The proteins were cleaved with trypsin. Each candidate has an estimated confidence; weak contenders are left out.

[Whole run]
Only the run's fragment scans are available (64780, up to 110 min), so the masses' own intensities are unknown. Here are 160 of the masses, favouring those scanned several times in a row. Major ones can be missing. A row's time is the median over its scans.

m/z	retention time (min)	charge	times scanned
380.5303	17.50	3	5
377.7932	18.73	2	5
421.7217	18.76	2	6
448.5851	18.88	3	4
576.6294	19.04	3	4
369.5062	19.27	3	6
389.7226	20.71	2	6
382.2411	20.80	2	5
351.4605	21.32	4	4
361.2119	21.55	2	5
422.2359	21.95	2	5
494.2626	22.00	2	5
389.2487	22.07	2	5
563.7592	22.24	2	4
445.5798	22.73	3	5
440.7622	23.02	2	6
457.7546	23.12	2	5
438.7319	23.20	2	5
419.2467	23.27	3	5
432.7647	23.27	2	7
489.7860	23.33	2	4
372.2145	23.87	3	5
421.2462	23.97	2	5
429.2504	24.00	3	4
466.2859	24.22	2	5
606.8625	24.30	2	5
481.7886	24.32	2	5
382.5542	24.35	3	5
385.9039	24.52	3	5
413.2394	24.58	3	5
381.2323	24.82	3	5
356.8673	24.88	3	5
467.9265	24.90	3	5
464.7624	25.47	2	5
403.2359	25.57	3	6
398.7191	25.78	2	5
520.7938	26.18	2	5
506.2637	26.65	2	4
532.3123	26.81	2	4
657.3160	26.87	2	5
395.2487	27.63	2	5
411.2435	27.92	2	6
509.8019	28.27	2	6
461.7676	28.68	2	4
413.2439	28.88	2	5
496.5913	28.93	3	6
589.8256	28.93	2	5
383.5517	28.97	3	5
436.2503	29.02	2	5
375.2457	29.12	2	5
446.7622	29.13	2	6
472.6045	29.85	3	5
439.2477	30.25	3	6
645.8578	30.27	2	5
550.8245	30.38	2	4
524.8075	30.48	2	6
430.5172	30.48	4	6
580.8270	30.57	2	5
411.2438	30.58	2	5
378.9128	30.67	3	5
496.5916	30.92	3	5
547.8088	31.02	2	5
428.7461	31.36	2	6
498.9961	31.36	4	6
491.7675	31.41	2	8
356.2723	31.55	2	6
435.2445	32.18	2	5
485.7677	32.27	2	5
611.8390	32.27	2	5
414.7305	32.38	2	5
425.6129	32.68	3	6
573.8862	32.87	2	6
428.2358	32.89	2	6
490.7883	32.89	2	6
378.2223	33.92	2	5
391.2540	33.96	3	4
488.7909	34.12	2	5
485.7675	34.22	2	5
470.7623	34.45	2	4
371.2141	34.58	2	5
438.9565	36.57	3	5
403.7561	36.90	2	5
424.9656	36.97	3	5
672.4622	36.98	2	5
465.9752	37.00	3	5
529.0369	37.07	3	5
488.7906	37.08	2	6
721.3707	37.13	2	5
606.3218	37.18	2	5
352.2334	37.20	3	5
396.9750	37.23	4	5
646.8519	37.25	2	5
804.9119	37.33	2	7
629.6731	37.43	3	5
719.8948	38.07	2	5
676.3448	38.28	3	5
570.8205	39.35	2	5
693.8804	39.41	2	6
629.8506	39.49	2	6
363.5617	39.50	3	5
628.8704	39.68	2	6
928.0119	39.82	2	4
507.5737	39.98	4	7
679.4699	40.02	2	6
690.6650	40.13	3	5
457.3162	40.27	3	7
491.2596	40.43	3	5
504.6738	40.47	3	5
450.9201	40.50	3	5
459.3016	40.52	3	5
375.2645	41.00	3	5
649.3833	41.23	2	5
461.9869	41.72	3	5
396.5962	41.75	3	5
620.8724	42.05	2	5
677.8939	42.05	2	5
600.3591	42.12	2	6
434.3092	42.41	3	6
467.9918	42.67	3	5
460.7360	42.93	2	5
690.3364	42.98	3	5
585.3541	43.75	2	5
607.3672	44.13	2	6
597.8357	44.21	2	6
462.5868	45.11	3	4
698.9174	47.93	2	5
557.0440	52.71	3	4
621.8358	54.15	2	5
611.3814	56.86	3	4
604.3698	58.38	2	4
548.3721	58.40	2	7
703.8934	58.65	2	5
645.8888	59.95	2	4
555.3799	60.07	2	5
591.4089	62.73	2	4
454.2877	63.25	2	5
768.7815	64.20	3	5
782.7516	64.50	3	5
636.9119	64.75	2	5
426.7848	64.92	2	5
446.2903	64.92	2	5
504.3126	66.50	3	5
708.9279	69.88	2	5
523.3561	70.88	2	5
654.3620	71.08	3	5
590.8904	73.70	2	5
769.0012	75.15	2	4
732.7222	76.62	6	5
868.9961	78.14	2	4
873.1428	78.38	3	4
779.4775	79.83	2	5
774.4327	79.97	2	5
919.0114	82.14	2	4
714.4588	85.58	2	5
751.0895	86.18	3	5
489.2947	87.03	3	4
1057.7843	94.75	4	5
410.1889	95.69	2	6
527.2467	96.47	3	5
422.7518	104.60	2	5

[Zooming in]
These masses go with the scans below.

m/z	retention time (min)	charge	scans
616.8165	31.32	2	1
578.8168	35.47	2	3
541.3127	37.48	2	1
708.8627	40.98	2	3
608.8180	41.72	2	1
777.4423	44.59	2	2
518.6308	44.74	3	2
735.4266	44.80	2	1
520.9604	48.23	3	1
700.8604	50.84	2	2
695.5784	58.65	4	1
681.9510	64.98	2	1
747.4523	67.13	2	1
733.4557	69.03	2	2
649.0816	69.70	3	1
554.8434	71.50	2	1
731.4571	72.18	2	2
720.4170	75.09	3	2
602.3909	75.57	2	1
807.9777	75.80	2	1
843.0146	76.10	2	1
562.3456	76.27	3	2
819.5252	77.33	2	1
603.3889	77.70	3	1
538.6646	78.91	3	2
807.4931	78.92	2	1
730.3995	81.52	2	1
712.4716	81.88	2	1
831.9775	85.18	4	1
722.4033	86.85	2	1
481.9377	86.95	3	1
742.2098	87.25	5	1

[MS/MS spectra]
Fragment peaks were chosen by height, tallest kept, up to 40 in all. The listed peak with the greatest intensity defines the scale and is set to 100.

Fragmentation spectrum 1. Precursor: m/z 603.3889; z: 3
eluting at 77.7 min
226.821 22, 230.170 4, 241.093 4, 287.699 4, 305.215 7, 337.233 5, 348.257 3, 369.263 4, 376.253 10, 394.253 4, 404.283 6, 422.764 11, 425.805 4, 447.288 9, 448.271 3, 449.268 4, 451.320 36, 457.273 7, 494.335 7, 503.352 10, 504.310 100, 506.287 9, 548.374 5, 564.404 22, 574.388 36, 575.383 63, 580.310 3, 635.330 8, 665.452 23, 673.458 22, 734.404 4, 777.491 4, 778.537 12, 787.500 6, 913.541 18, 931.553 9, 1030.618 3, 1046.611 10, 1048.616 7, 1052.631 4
Candidate peptides:
- [TMTpro]-VVAVNGSVLTIK[TMTpro], 0.99
Peaks accounted for: 451.320 [y1], 574.388 [b3], 665.452 [y3], 673.458 [b4], 564.404 [y2], 913.541 [b7-H2O], 778.537 [y4], 503.352 [b2], 931.553 [b7], 305.215 [cleaved tag], 787.500 [b5], 404.283 [b1], 1030.618 [b8]

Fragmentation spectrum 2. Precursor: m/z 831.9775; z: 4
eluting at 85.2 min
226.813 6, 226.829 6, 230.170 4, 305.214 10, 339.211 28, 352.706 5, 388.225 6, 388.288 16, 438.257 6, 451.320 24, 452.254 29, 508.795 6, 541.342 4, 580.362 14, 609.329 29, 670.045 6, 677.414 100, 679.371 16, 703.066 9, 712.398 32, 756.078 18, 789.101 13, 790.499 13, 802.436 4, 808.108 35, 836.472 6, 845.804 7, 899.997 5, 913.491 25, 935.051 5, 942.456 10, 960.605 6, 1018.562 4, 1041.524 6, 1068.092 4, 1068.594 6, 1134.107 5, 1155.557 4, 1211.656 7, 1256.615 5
Candidate peptides:
- [TMTpro]-EMETFVNTHK[TMTpro]PLVMVGILPEK[TMTpro], 0.99
Peaks accounted for: 677.414 [y3], 808.108 [b16+++], 712.398 [b13+++], 609.329 [b10+++], 339.211 [y3++], 913.491 [b10++], 451.320 [y1], 756.078 [b14+++], 679.371 [b12+++], 580.362 [y2], 790.499 [y4], 789.101 [b15+++], 942.456 [b5], 305.214 [cleaved tag], 1211.656 [b16++], 845.804 [b17+++], 1041.524 [b6], 1068.594 [b13++ isotope], 960.605 [y6], 1256.615 [b8], 1068.092 [b13++], 1155.557 [b7], 1018.562 [b12++]

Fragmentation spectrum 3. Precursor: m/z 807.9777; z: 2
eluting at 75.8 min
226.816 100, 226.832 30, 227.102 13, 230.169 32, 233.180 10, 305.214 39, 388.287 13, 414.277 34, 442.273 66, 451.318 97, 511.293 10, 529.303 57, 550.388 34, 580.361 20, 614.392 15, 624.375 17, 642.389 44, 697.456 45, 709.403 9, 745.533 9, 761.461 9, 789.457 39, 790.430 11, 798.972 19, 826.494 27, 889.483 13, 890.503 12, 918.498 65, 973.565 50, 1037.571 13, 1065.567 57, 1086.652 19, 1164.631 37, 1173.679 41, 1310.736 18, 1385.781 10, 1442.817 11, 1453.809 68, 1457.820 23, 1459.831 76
Candidate peptides:
- [TMTpro]-HSIFEFVK[TMTpro], 0.99
Peaks accounted for: 451.318 [y1], 442.273 [b1], 918.498 [b5], 529.303 [b2], 1065.567 [b6], 973.565 [y5], 697.456 [y3], 642.389 [b3], 1173.679 [y7], 789.457 [b4], 305.214 [cleaved tag], 1164.631 [b7], 414.277 [a1], 550.388 [y2], 826.494 [y4], 798.972 [precursor-H2O++], 1086.652 [y6], 624.375 [b3-H2O], 614.392 [a3], 1037.571 [a6], 890.503 [a5], 511.293 [b2-H2O], 761.461 [a4]

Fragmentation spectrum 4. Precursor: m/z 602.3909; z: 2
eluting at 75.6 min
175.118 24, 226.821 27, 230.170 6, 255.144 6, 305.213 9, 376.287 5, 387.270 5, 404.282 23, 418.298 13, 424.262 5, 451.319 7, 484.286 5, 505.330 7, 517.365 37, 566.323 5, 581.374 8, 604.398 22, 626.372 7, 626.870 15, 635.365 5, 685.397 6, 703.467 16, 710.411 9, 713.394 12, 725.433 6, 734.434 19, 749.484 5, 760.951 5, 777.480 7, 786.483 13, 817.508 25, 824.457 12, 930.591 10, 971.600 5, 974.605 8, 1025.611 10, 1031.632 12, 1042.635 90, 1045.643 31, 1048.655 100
Candidate peptides:
- [TMTpro]-LSVVNLVR, 0.99
Peaks accounted for: 817.508 [b5], 175.118 [y1], 604.398 [b3], 703.467 [b4], 418.298 [b1], 786.483 [y7], 930.591 [b6], 305.213 [cleaved tag], 505.330 [b2], 387.270 [y3], 484.286 [y4-NH3]

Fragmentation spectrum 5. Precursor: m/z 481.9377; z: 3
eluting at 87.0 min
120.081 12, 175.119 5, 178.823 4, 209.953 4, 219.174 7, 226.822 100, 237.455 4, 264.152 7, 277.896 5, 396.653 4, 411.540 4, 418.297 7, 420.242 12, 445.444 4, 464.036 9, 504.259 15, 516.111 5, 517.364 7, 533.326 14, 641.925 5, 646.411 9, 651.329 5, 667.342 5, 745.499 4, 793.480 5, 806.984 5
Candidate peptides:
- [TMTpro]-DIIFFPTMR, 0.99
Peaks accounted for: 504.259 [y4], 533.326 [b2], 420.242 [b1], 120.081 [F immonium], 646.411 [b3], 651.329 [y5], 793.480 [b4], 175.119 [y1]

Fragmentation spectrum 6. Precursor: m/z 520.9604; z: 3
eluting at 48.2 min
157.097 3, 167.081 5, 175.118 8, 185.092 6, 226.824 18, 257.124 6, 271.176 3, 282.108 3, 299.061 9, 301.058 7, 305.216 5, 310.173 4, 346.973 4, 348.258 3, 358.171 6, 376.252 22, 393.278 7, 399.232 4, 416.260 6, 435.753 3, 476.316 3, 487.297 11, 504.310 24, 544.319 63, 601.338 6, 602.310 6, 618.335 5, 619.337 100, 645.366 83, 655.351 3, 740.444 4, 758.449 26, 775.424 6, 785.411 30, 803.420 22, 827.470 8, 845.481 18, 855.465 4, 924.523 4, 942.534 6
Candidate peptides:
- [TMTpro]-AQDPSLTGAQIR, 0.99
Peaks accounted for: 619.337 [b3], 645.366 [y6], 544.319 [y5], 785.411 [b5-H2O], 758.449 [y7], 504.310 [b2], 803.420 [b5], 376.252 [b1], 845.481 [y8], 487.297 [y4], 175.118 [y1], 827.470 [y8-H2O], 942.534 [y9], 775.424 [a5], 602.310 [b3-NH3], 257.124 [int GAQ], 416.260 [y3], 185.092 [int PS], 358.171 [int TGAQ], 167.081 [int PS-H2O], 305.216 [cleaved tag], 399.232 [y3-NH3], 924.523 [y9-H2O], 740.444 [y7-H2O], 271.176 [y2-NH3], 157.097 [int PS-CO], 348.258 [a1], 476.316 [a2]

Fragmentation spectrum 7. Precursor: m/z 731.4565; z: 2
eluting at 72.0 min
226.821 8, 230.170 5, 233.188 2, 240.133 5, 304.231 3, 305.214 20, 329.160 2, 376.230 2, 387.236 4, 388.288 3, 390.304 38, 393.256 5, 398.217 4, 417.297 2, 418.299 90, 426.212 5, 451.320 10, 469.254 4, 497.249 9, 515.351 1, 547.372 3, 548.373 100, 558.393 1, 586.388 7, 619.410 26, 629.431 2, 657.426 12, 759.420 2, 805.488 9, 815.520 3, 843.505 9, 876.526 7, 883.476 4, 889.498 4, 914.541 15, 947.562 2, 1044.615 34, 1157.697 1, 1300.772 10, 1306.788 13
Candidate peptides:
- [TMTpro]-IPAAWAPK[TMTpro], 0.99
Peaks accounted for: 548.373 [y2], 418.299 [b1], 390.304 [a1], 1044.615 [y7], 619.410 [y3], 305.214 [cleaved tag], 914.541 [b6], 657.426 [b4], 451.320 [y1], 843.505 [b5], 805.488 [y4], 497.249 [int PAAWA], 586.388 [b3], 876.526 [y5], 240.133 [int PAA], 426.212 [int PAAW], 629.431 [a4], 947.562 [y6], 329.160 [int AAW], 558.393 [a3], 515.351 [b2]

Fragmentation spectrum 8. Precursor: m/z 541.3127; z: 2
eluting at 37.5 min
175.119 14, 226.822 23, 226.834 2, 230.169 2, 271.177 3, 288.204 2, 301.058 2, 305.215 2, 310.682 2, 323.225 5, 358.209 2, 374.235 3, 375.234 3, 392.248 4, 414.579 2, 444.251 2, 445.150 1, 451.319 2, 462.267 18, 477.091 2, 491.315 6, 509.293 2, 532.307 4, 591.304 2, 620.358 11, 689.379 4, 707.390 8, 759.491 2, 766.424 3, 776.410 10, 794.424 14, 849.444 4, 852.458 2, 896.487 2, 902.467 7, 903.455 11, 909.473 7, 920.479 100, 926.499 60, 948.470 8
Candidate peptides:
- [TMTpro]-SVESSIR, 0.99
Peaks accounted for: 462.267 [y4], 794.424 [b5], 175.119 [y1], 620.358 [b3], 776.410 [b5-H2O], 707.390 [b4], 491.315 [b2], 392.248 [b1], 532.307 [precursor-H2O++], 689.379 [b4-H2O], 766.424 [a5], 375.234 [y3], 271.177 [y2-NH3], 305.215 [cleaved tag], 288.204 [y2], 444.251 [y4-H2O], 591.304 [y5], 358.209 [y3-NH3]

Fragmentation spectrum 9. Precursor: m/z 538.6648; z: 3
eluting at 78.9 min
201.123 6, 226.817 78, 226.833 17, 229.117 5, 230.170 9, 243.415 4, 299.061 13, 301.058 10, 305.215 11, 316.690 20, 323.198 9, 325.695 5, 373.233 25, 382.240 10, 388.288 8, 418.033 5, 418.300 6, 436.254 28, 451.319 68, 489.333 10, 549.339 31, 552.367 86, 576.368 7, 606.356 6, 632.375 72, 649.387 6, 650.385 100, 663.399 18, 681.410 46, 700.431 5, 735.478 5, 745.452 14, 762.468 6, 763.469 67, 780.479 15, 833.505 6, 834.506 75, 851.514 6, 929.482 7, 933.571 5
Candidate peptides:
- [TMTpro]-MLTLAVETK[TMTpro], 0.99
Peaks accounted for: 650.385 [b3], 552.367 [y2], 834.506 [b5], 632.375 [b3-H2O], 451.319 [y1], 763.469 [b4], 681.410 [y3], 549.339 [b2], 436.254 [b1], 663.399 [y3-H2O], 780.479 [y4], 745.452 [b4-H2O], 305.215 [cleaved tag], 851.514 [y5], 762.468 [y4-H2O], 833.505 [y5-H2O], 201.123 [int VE-CO], 933.571 [b6], 229.117 [int VE], 735.478 [a4]

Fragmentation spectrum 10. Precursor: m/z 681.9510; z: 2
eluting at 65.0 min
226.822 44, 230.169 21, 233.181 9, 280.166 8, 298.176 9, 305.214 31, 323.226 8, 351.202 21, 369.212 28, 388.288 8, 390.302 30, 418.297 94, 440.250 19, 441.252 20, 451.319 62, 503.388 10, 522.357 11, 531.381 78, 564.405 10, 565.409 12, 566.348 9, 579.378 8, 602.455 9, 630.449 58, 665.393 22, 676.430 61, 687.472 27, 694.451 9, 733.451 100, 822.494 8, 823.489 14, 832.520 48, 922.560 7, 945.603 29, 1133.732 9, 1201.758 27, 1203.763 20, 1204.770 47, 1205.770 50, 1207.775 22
Candidate peptides:
- [TMTpro]-LIVGPGAK[TMTpro], 0.99
Peaks accounted for: 733.451 [y5], 418.297 [b1], 531.381 [b2], 451.319 [y1], 676.430 [y4], 630.449 [b3], 832.520 [y6], 305.214 [cleaved tag], 390.302 [a1], 945.603 [y7], 687.472 [b4], 522.357 [y2], 503.388 [a2], 602.455 [a3], 579.378 [y3]

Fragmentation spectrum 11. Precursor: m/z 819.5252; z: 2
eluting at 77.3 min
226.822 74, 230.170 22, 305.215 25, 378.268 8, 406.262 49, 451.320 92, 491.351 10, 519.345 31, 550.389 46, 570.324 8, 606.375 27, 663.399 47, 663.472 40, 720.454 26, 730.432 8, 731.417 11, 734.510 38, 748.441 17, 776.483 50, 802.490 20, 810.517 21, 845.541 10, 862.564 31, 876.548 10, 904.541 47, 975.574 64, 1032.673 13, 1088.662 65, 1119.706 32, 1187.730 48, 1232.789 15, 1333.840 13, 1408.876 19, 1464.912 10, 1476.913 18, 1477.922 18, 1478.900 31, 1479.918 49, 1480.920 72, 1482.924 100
Candidate peptides:
- [TMTpro]-TISGIQALVK[TMTpro], 0.99
Peaks accounted for: 451.320 [y1], 1088.662 [b8], 975.574 [b7], 776.483 [b5], 406.262 [b1], 1187.730 [b9], 904.541 [b6], 663.399 [b4], 550.389 [y2], 663.472 [y3], 734.510 [y4], 1119.706 [y8], 862.564 [y5], 519.345 [b2], 606.375 [b3], 305.215 [cleaved tag], 810.517 [precursor-H2O++], 1232.789 [y9], 1032.673 [y7], 845.541 [y5-NH3], 876.548 [a6], 491.351 [a2], 378.268 [a1]

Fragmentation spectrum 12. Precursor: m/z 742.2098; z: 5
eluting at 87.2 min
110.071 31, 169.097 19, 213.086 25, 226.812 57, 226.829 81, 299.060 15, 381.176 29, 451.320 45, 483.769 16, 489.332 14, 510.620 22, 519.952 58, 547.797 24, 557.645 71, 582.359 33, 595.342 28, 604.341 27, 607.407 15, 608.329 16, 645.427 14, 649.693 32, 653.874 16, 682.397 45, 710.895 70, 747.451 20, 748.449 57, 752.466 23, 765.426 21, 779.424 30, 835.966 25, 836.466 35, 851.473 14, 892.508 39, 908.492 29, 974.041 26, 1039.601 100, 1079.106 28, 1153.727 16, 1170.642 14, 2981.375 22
Candidate peptides:
- [TMTpro]-LAPEHNQIVNHLIYPIPDPAMPFLGVHLTR, 0.90
Peaks accounted for: 1039.601 [y9], 557.645 [b12+++], 710.895 [b10++], 519.952 [b11+++], 682.397 [y6], 892.508 [b13++], 836.466 [b12++ isotope], 649.693 [b14+++], 110.071 [H immonium], 779.424 [b11++], 381.176 [int PDPA], 595.342 [b13+++], 1079.106 [b16++], 604.341 [b8++], 974.041 [b14++], 213.086 [int PD], 835.966 [b12++], 547.797 [b7++], 169.097 [int AP], 653.874 [b9++], 483.769 [b6++], 489.332 [b2], 1170.642 [y10]

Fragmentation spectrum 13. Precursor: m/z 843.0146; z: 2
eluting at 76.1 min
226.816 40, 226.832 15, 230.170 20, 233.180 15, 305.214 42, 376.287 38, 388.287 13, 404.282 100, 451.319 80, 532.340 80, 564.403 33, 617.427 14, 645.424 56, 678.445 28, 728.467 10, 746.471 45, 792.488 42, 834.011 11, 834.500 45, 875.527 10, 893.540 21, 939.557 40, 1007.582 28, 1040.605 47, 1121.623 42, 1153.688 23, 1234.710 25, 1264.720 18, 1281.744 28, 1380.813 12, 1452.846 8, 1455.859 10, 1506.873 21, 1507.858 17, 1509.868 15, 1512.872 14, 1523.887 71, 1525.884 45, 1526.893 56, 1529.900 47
Candidate peptides:
- [TMTpro]-VQLTFNNLK[TMTpro], 0.90
- [TMTpro]-VQITFNNLK[TMTpro], 0.10
I/L variants: identical fragment masses.
Fragments explained for the first candidate: 404.282 [b1], 532.340 [b2], 451.319 [y1], 645.424 [b3], 1040.605 [y6], 834.500 [precursor-NH3++], 746.471 [b4], 792.488 [y4], 305.214 [cleaved tag], 1121.623 [b7], 939.557 [y5], 376.287 [a1], 564.403 [y2], 678.445 [y3], 1007.582 [b6], 1281.744 [y8], 1234.710 [b8], 1153.688 [y7], 893.540 [b5], 1264.720 [y8-NH3], 617.427 [a3], 834.011 [precursor-H2O++], 728.467 [b4-H2O], 875.527 [b5-H2O]

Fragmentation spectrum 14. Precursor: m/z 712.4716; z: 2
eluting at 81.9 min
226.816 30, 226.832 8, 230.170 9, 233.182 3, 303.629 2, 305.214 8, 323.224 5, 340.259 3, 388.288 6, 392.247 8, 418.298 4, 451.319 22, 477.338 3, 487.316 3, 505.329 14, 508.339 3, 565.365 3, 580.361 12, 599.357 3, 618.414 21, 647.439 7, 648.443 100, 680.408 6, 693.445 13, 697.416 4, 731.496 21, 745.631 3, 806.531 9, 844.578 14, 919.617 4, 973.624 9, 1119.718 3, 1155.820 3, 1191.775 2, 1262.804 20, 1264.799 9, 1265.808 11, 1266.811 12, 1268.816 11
Candidate peptides:
- [TMTpro]-SLLLLQ[Deamidated]K[TMTpro], 0.99
Peaks accounted for: 451.319 [y1], 731.496 [b4], 618.414 [b3], 505.329 [b2], 844.578 [b5], 693.445 [y3], 580.361 [y2], 973.624 [b6], 806.531 [y4], 392.247 [b1], 305.214 [cleaved tag], 919.617 [y5], 340.259 [int LLL], 508.339 [y6-NH3++], 477.338 [a2], 487.316 [b2-H2O]

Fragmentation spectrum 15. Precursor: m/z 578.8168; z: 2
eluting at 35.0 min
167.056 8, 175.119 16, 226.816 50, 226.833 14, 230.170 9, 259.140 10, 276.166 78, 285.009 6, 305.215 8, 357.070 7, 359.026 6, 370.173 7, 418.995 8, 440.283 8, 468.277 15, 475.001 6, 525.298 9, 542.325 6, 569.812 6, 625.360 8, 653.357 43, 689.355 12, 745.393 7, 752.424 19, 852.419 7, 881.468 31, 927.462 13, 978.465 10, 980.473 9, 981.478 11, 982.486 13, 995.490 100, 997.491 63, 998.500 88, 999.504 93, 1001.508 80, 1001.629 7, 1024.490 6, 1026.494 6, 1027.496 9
Candidate peptides:
- [TMTpro]-YGQVETR, 0.98
Peaks accounted for: 276.166 [y2], 653.357 [b3], 881.468 [b5], 752.424 [b4], 175.119 [y1], 468.277 [b1], 689.355 [y6], 259.140 [y2-NH3], 525.298 [b2], 625.360 [a3], 305.215 [cleaved tag], 440.283 [a1], 569.812 [precursor-H2O++]

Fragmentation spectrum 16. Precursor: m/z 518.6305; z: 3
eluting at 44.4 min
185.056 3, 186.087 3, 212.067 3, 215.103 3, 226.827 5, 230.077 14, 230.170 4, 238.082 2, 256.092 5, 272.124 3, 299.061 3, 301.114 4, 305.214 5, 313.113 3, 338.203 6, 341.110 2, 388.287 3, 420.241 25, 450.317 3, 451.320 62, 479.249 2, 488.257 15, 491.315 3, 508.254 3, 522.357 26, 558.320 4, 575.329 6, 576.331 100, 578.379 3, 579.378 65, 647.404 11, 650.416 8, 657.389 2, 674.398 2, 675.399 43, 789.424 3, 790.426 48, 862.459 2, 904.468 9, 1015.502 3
Candidate peptides:
- [TMTpro]-DVGVDNAGAK[TMTpro], 0.99
Peaks accounted for: 576.331 [b3], 579.378 [y3], 451.320 [y1], 790.426 [b5], 675.399 [b4], 522.357 [y2], 420.241 [b1], 230.077 [int DN], 647.404 [a4], 904.468 [b6], 650.416 [y4], 305.214 [cleaved tag], 301.114 [int DNA], 558.320 [b3-H2O], 491.315 [a2], 215.103 [int VD], 272.124 [int GVD], 1015.502 [b8-NH3], 186.087 [int NA], 657.389 [b4-H2O], 862.459 [y6-NH3]

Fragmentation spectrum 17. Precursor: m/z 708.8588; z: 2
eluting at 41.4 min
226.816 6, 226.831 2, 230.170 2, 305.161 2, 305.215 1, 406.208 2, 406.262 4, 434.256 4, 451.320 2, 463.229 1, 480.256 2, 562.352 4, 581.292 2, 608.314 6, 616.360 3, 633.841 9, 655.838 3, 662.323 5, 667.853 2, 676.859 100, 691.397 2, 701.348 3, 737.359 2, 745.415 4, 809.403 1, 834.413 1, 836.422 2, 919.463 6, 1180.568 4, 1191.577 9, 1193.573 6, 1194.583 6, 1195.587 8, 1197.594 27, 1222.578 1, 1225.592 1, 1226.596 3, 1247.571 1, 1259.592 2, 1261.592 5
Candidate peptides:
- [TMTpro]-EM[Oxidation]VEQGTFR, 0.90
Peaks accounted for: 676.859 [precursor-CH4SO++], 608.314 [y5], 919.463 [y8-CH4SO], 406.262 [a1], 434.256 [b1], 616.360 [b3-CH4SO], 737.359 [y6], 836.422 [y7], 305.161 [y2-NH3], 406.208 [y3-NH3], 480.256 [y4], 581.292 [b2], 305.215 [cleaved tag], 809.403 [b4], 463.229 [y4-NH3]

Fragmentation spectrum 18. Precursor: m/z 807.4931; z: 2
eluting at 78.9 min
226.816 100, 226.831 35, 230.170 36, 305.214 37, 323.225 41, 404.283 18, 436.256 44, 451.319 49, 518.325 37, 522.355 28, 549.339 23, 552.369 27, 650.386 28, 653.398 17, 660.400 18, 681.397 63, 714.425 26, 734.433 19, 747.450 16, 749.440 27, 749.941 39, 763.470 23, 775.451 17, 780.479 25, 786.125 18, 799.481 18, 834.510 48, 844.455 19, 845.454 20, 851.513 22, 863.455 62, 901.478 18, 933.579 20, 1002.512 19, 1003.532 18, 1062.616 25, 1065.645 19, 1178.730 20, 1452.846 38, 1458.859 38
The same neutral mass as scan 9, at another charge and at about the same time. Shared peaks include scan 9's b3, b4, b5, b6, y1, y2, y4 and y5.
Candidate peptides:
- [TMTpro]-MLTLAVETK[TMTpro], 0.99
Peaks accounted for: 451.319 [y1], 834.510 [b5], 436.256 [b1], 305.214 [cleaved tag], 650.386 [b3], 552.369 [y2], 1062.616 [b7], 780.479 [y4], 549.339 [b2], 763.470 [b4], 851.513 [y5], 933.579 [b6], 1178.730 [y8], 1065.645 [y7]

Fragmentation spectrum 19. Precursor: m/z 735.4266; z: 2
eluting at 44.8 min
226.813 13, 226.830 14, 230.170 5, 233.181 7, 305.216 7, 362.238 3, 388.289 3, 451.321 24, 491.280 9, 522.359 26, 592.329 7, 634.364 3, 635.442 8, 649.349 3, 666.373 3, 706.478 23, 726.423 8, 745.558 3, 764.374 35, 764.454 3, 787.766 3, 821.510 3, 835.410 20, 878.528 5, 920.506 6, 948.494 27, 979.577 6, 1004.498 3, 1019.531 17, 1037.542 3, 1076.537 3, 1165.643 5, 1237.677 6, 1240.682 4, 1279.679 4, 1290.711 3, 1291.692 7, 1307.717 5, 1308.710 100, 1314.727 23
Candidate peptides:
- [TMTpro]-GETGDAIAK[TMTpro], 0.99
Peaks accounted for: 764.374 [b5], 948.494 [b7], 522.359 [y2], 451.321 [y1], 706.478 [y4], 835.410 [b6], 1019.531 [b8], 491.280 [b2], 726.423 [precursor-H2O++], 635.442 [y3], 305.216 [cleaved tag], 592.329 [b3], 979.577 [y7], 920.506 [a7], 878.528 [y6], 649.349 [b4], 362.238 [b1], 821.510 [y5]

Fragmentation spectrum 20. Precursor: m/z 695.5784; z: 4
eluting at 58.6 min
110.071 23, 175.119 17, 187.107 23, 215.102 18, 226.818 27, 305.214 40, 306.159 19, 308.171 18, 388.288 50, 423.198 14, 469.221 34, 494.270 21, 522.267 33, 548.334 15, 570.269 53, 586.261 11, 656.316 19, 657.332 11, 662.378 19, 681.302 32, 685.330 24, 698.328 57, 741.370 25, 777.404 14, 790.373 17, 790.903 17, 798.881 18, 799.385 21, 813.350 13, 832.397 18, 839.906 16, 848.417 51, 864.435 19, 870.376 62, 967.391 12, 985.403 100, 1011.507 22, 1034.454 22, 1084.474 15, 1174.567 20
Candidate peptides:
- VDGLHYFSDNK[TMTpro]DVDGDQTYMR, 0.99
Peaks accounted for: 985.403 [y8], 870.376 [y7], 698.328 [y5], 570.269 [y4], 848.417 [b12++], 305.214 [cleaved tag], 469.221 [y3], 522.267 [b5], 681.302 [y5-NH3], 685.330 [b6], 187.107 [a2], 110.071 [H immonium], 1034.454 [b9], 494.270 [a5], 656.316 [b15+++], 662.378 [int DNK[TMTpro]], 306.159 [y2], 832.397 [b7], 215.102 [b2], 308.171 [int GLH], 790.903 [b11++], 175.119 [y1], 839.906 [b12-NH3++], 1084.474 [y9], 548.334 [int K[TMTpro]D], 423.198 [int DGLH], 777.404 [int DNK[TMTpro]D], 813.350 [y6], 967.391 [y8-H2O], 657.332 [a6]

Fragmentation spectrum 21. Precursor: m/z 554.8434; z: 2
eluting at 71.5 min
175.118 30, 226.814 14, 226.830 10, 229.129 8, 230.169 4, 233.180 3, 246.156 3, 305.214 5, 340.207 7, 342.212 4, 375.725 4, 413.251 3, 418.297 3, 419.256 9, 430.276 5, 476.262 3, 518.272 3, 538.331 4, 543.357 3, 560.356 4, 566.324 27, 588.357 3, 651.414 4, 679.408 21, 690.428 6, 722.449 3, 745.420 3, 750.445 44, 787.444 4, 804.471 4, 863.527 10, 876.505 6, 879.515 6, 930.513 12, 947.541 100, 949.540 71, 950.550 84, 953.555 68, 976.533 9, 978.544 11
Candidate peptides:
- [TMTpro]-NFLALAR, 0.95
Peaks accounted for: 750.445 [b4], 175.118 [y1], 566.324 [b2], 679.408 [b3], 863.527 [b5], 419.256 [b1], 229.129 [y2-NH3], 690.428 [y6], 430.276 [y4], 305.214 [cleaved tag], 342.212 [y3-NH3], 538.331 [a2], 651.414 [a3], 543.357 [y5], 722.449 [a4], 413.251 [y4-NH3], 246.156 [y2]

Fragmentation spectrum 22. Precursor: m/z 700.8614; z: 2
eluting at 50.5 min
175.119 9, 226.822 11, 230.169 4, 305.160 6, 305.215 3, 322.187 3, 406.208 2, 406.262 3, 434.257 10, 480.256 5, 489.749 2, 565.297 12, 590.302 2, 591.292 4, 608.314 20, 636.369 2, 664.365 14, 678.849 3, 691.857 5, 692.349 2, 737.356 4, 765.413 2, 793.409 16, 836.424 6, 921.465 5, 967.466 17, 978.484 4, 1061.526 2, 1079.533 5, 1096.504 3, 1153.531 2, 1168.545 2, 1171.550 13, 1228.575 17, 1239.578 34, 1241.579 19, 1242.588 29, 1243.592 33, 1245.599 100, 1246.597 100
Against scan 17, this peptide measures about 15.99 Da lighter. Recurring here: scan 17's b1, y4, y5, y6 and y7. Moved by the same mass: that scan's b2 to 565.297, b4 to 793.409.
Candidate peptides:
- [TMTpro]-EMVEQGTFR, 0.99
Peaks accounted for: 608.314 [y5], 967.466 [y8], 793.409 [b4], 664.365 [b3], 565.297 [b2], 434.257 [b1], 175.119 [y1], 305.160 [y2-NH3], 836.424 [y7], 921.465 [b5], 691.857 [precursor-H2O++], 1079.533 [b7], 480.256 [y4], 978.484 [b6], 737.356 [y6], 591.292 [y5-NH3], 322.187 [y2], 406.262 [a1], 305.215 [cleaved tag], 636.369 [a3], 1061.526 [b7-H2O], 406.208 [y3-NH3], 765.413 [a4], 692.349 [precursor-NH3++], 590.302 [y5-H2O]

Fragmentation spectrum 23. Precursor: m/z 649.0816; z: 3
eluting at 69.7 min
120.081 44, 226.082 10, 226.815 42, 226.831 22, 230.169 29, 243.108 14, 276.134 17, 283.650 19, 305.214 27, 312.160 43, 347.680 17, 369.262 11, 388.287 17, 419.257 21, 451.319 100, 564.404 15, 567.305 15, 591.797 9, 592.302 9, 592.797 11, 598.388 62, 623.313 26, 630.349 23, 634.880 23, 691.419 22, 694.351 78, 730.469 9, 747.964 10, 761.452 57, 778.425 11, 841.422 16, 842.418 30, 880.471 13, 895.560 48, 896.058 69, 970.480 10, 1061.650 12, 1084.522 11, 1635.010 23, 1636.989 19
Candidate peptides:
- [TMTpro]-K[TMTpro]FPSAELIK[TMTpro], 0.99
Peaks accounted for: 451.319 [y1], 120.081 [F immonium], 305.214 [cleaved tag], 634.880 [b6++], 691.419 [b7++], 564.404 [y2], 1061.650 [y7], 369.262 [b1++], 747.964 [b8++]
Looks chimeric with: [TMTpro]-NM[Oxidation]GAFQNVYFK[TMTpro] (3+), giving 598.388 [y2], 623.313 [b3], 694.351 [b4], 761.452 [y3], 841.422 [b5]

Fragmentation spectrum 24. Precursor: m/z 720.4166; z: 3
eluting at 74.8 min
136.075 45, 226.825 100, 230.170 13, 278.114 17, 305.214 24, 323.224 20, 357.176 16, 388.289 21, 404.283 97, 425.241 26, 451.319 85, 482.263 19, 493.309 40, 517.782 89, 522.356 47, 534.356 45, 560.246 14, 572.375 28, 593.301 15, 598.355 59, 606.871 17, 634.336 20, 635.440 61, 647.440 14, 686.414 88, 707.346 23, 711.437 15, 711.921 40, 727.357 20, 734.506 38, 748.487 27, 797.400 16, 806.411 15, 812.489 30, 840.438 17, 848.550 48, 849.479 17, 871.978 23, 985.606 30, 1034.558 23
Candidate peptides:
- [TMTpro]-VPANYNAITVTIM[Oxidation]K[TMTpro], 0.99
Peaks accounted for: 404.283 [b1], 686.414 [b4], 451.319 [y1], 598.355 [y2], 136.075 [Y immonium], 534.356 [y2-CH4SO], 812.489 [y4], 572.375 [b3], 748.487 [y4-CH4SO], 305.214 [cleaved tag], 1034.558 [b7], 849.479 [b5], 711.437 [y3], 647.440 [y3-CH4SO], 560.246 [int PANYN]

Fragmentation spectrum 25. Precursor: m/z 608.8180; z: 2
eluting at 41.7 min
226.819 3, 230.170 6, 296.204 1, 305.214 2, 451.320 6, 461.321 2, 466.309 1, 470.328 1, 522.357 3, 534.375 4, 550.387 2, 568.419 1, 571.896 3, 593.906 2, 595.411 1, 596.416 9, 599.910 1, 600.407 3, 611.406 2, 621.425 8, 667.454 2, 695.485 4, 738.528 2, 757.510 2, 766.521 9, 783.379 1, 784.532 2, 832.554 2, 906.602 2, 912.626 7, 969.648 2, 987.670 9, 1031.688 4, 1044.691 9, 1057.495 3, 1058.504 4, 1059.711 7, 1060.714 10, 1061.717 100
Candidate peptides:
- [TMTpro]-EAAMTYAR, 0.60
Peaks accounted for: 305.214 [cleaved tag], 783.379 [y7]

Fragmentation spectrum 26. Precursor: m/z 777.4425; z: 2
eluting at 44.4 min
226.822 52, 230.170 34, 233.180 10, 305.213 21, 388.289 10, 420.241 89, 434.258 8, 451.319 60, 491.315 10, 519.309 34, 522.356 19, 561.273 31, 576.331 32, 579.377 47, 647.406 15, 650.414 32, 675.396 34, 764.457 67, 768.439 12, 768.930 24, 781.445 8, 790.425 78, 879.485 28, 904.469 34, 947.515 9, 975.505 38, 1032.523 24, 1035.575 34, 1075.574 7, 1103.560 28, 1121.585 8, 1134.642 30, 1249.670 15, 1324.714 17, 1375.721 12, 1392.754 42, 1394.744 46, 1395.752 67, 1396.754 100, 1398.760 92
The same neutral mass as scan 16, in a different charge state and at about the same time. The peaks in common include scan 16's b3, b4, b5, b6, y1, y2, y3 and y4.
Candidate peptides:
- [TMTpro]-DVGVDNAGAK[TMTpro], 0.99
Peaks accounted for: 420.241 [b1], 790.425 [b5], 764.457 [y5], 451.319 [y1], 579.377 [y3], 975.505 [b7], 519.309 [b2], 1035.575 [y8], 675.396 [b4], 904.469 [b6], 576.331 [b3], 650.414 [y4], 1134.642 [y9], 879.485 [y6], 1103.560 [b9], 768.930 [precursor-NH3++], 1032.523 [b8], 305.213 [cleaved tag], 522.356 [y2], 647.406 [a4], 768.439 [precursor-H2O++], 491.315 [a2], 947.515 [a7], 1075.574 [a9]

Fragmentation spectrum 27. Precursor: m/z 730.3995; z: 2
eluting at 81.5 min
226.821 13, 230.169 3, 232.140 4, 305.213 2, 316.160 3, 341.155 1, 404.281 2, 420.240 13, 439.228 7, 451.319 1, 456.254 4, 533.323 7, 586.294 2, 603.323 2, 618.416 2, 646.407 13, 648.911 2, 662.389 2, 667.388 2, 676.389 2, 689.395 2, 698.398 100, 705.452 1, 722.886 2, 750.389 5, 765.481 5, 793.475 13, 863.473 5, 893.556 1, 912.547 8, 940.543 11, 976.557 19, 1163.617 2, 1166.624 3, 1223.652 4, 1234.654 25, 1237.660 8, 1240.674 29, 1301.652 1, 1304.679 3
Against scan 5, this peptide measures about 15.99 Da heavier. Recurring here: that scan's b1, b2, b3 and b4.
Candidate peptides:
- [TMTpro]-DIIFFPTM[Oxidation]R, 0.99
Peaks accounted for: 698.398 [precursor-CH4SO++], 976.557 [y8-CH4SO], 420.240 [b1], 793.475 [b4], 646.407 [b3], 940.543 [b5], 912.547 [a5], 533.323 [b2], 750.389 [y6-CH4SO], 765.481 [a4], 863.473 [y7-CH4SO], 456.254 [y4-CH4SO], 603.323 [y5-CH4SO], 305.213 [cleaved tag], 618.416 [a3]

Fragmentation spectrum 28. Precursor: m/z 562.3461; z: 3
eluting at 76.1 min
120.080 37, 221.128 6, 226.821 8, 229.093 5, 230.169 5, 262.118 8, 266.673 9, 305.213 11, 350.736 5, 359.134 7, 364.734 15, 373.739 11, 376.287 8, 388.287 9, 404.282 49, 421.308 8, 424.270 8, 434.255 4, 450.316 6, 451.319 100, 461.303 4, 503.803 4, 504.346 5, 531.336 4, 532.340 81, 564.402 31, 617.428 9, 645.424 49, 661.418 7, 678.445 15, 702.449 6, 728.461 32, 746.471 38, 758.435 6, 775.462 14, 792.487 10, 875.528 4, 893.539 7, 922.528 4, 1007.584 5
Same neutral mass as scan 13, at another charge and at about the same time. The peaks in common include scan 13's b3, b4, b5, b6, y1, y2, y3 and y4.
Candidate peptides:
- [TMTpro]-VQLTFNNLK[TMTpro], 0.90
- [TMTpro]-VQITFNNLK[TMTpro], 0.10
I/L variants: identical fragment masses.
Fragments explained for the first candidate: 451.319 [y1], 532.340 [b2], 645.424 [b3], 404.282 [b1], 746.471 [b4], 120.080 [F immonium], 728.461 [b4-H2O], 564.402 [y2], 678.445 [y3], 775.462 [y4-NH3], 305.213 [cleaved tag], 792.487 [y4], 617.428 [a3], 376.287 [a1], 262.118 [int FN], 893.539 [b5], 661.418 [y3-NH3], 1007.584 [b6], 229.093 [int NN], 504.346 [a2], 922.528 [y5-NH3], 875.528 [b5-H2O]

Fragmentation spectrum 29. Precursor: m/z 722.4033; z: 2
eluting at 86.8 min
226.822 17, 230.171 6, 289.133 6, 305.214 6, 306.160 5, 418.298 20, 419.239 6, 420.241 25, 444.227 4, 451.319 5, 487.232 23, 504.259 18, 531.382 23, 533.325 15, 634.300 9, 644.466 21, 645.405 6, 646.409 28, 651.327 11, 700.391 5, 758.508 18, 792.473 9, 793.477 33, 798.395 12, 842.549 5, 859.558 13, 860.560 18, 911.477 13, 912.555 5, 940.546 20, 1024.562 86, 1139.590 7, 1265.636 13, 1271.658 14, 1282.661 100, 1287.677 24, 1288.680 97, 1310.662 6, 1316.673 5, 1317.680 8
The same neutral mass as scan 5, at another charge and at about the same time. Shared peaks include scan 5's b1, b2, b3, b4, y4 and y5.
Candidate peptides:
- [TMTpro]-DIIFFPTMR, 0.99
Peaks accounted for: 1024.562 [y8], 793.477 [b4], 646.409 [b3], 420.241 [b1], 487.232 [y4-NH3], 940.546 [b5], 504.259 [y4], 533.325 [b2], 911.477 [y7], 798.395 [y6], 651.327 [y5], 634.300 [y5-NH3], 289.133 [y2-NH3], 305.214 [cleaved tag], 912.555 [a5], 306.160 [y2]

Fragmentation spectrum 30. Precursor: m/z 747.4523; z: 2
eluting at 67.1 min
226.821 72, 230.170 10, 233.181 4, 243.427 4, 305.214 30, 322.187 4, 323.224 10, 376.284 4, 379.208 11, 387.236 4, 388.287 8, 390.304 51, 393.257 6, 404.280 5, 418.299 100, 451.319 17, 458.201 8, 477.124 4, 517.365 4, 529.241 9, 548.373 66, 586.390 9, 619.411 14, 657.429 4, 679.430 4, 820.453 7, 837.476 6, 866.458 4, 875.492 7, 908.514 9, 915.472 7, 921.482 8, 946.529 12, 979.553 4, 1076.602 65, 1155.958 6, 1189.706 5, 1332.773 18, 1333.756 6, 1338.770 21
Against scan 7, this peptide measures about 31.99 Da heavier. The peaks in common include that scan's b1, b3, b4, y1, y2 and y3. Moved by the same mass: that scan's b5 to 875.492, b6 to 946.529, y4 to 837.476, y5 to 908.514, y6 to 979.553.
Candidate peptides:
- [TMTpro]-IPAAW[Dioxidation]APK[TMTpro], 0.90
Peaks accounted for: 418.299 [b1], 548.373 [y2], 1076.602 [y7], 390.304 [a1], 305.214 [cleaved tag], 451.319 [y1], 619.411 [y3], 946.529 [b6], 908.514 [y5], 529.241 [int PAAW[Dioxidation]A], 586.390 [b3], 458.201 [int PAAW[Dioxidation]], 820.453 [y4-NH3], 875.492 [b5], 837.476 [y4], 979.553 [y6], 657.429 [b4]

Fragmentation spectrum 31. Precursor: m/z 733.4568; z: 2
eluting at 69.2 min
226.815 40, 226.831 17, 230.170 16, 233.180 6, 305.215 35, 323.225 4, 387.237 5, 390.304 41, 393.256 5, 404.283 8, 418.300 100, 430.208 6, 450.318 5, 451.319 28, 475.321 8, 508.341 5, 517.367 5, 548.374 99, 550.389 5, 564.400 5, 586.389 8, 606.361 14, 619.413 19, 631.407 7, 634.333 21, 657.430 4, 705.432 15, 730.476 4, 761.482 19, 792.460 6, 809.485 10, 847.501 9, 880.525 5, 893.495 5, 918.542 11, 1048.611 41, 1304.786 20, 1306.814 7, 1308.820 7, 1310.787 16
Compared with scan 7, this peptide measures about 4.00 Da heavier. Recurring here: that scan's b1, b3, b4, y1, y2 and y3. Shifted by that mass: scan 7's b5 to 847.501, b6 to 918.542, y4 to 809.485, y5 to 880.525, y7 to 1048.611.
Candidate peptides:
- [TMTpro]-IPAAW[Trp->Kynurenin]APK[TMTpro], 0.90
Peaks accounted for: 418.300 [b1], 548.374 [y2], 1048.611 [y7], 390.304 [a1], 305.215 [cleaved tag], 451.319 [y1], 619.413 [y3], 918.542 [b6], 809.485 [y4], 847.501 [b5], 586.389 [b3], 792.460 [y4-NH3], 430.208 [int PAAW[Trp->Kynurenin]], 880.525 [y5], 657.430 [b4]

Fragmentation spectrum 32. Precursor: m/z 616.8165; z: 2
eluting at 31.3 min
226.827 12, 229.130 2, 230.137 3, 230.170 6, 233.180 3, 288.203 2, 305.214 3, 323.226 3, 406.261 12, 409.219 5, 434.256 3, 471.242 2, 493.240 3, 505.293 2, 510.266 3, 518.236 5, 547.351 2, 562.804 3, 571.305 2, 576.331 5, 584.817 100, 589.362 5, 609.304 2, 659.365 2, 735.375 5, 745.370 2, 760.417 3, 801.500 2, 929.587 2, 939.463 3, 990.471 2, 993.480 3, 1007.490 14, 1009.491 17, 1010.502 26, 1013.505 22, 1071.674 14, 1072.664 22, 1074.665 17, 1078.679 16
Candidate peptides:
- [TMTpro]-EAAM[Oxidation]TYAR, 0.90
Peaks accounted for: 584.817 [precursor-CH4SO++], 406.261 [a1], 735.375 [y7-CH4SO], 576.331 [b3], 409.219 [y3], 493.240 [y4-NH3], 510.266 [y4], 434.256 [b1], 760.417 [b5-CH4SO], 305.214 [cleaved tag], 505.293 [b2], 659.365 [b4-CH4SO], 229.130 [y2-NH3]

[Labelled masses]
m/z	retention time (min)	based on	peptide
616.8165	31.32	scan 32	[TMTpro]-EAAM[Oxidation]TYAR
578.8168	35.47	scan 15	[TMTpro]-YGQVETR
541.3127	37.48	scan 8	[TMTpro]-SVESSIR
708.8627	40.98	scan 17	[TMTpro]-EM[Oxidation]VEQGTFR
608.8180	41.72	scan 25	[TMTpro]-EAAMTYAR (uncertain)
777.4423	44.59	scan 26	[TMTpro]-DVGVDNAGAK[TMTpro]
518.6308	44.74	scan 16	[TMTpro]-DVGVDNAGAK[TMTpro]
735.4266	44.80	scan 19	[TMTpro]-GETGDAIAK[TMTpro]
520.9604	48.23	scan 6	[TMTpro]-AQDPSLTGAQIR
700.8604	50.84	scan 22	[TMTpro]-EMVEQGTFR
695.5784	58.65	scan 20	VDGLHYFSDNK[TMTpro]DVDGDQTYMR
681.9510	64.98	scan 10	[TMTpro]-LIVGPGAK[TMTpro]
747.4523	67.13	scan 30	[TMTpro]-IPAAW[Dioxidation]APK[TMTpro]
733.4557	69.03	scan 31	[TMTpro]-IPAAW[Trp->Kynurenin]APK[TMTpro]
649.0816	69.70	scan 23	[TMTpro]-K[TMTpro]FPSAELIK[TMTpro]
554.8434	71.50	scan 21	[TMTpro]-NFLALAR
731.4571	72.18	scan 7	[TMTpro]-IPAAWAPK[TMTpro]
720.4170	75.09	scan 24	[TMTpro]-VPANYNAITVTIM[Oxidation]K[TMTpro]
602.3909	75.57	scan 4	[TMTpro]-LSVVNLVR
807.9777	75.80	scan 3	[TMTpro]-HSIFEFVK[TMTpro]
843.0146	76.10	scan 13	[TMTpro]-VQLTFNNLK[TMTpro]
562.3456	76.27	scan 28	[TMTpro]-VQLTFNNLK[TMTpro]
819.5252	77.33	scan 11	[TMTpro]-TISGIQALVK[TMTpro]
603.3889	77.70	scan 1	[TMTpro]-VVAVNGSVLTIK[TMTpro]
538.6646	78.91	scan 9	[TMTpro]-MLTLAVETK[TMTpro]
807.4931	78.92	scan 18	[TMTpro]-MLTLAVETK[TMTpro]
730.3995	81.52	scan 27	[TMTpro]-DIIFFPTM[Oxidation]R
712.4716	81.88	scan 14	[TMTpro]-SLLLLQ[Deamidated]K[TMTpro]
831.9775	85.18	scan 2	[TMTpro]-EMETFVNTHK[TMTpro]PLVMVGILPEK[TMTpro]
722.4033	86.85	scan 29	[TMTpro]-DIIFFPTMR
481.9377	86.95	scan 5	[TMTpro]-DIIFFPTMR
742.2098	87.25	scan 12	[TMTpro]-LAPEHNQIVNHLIYPIPDPAMPFLGVHLTR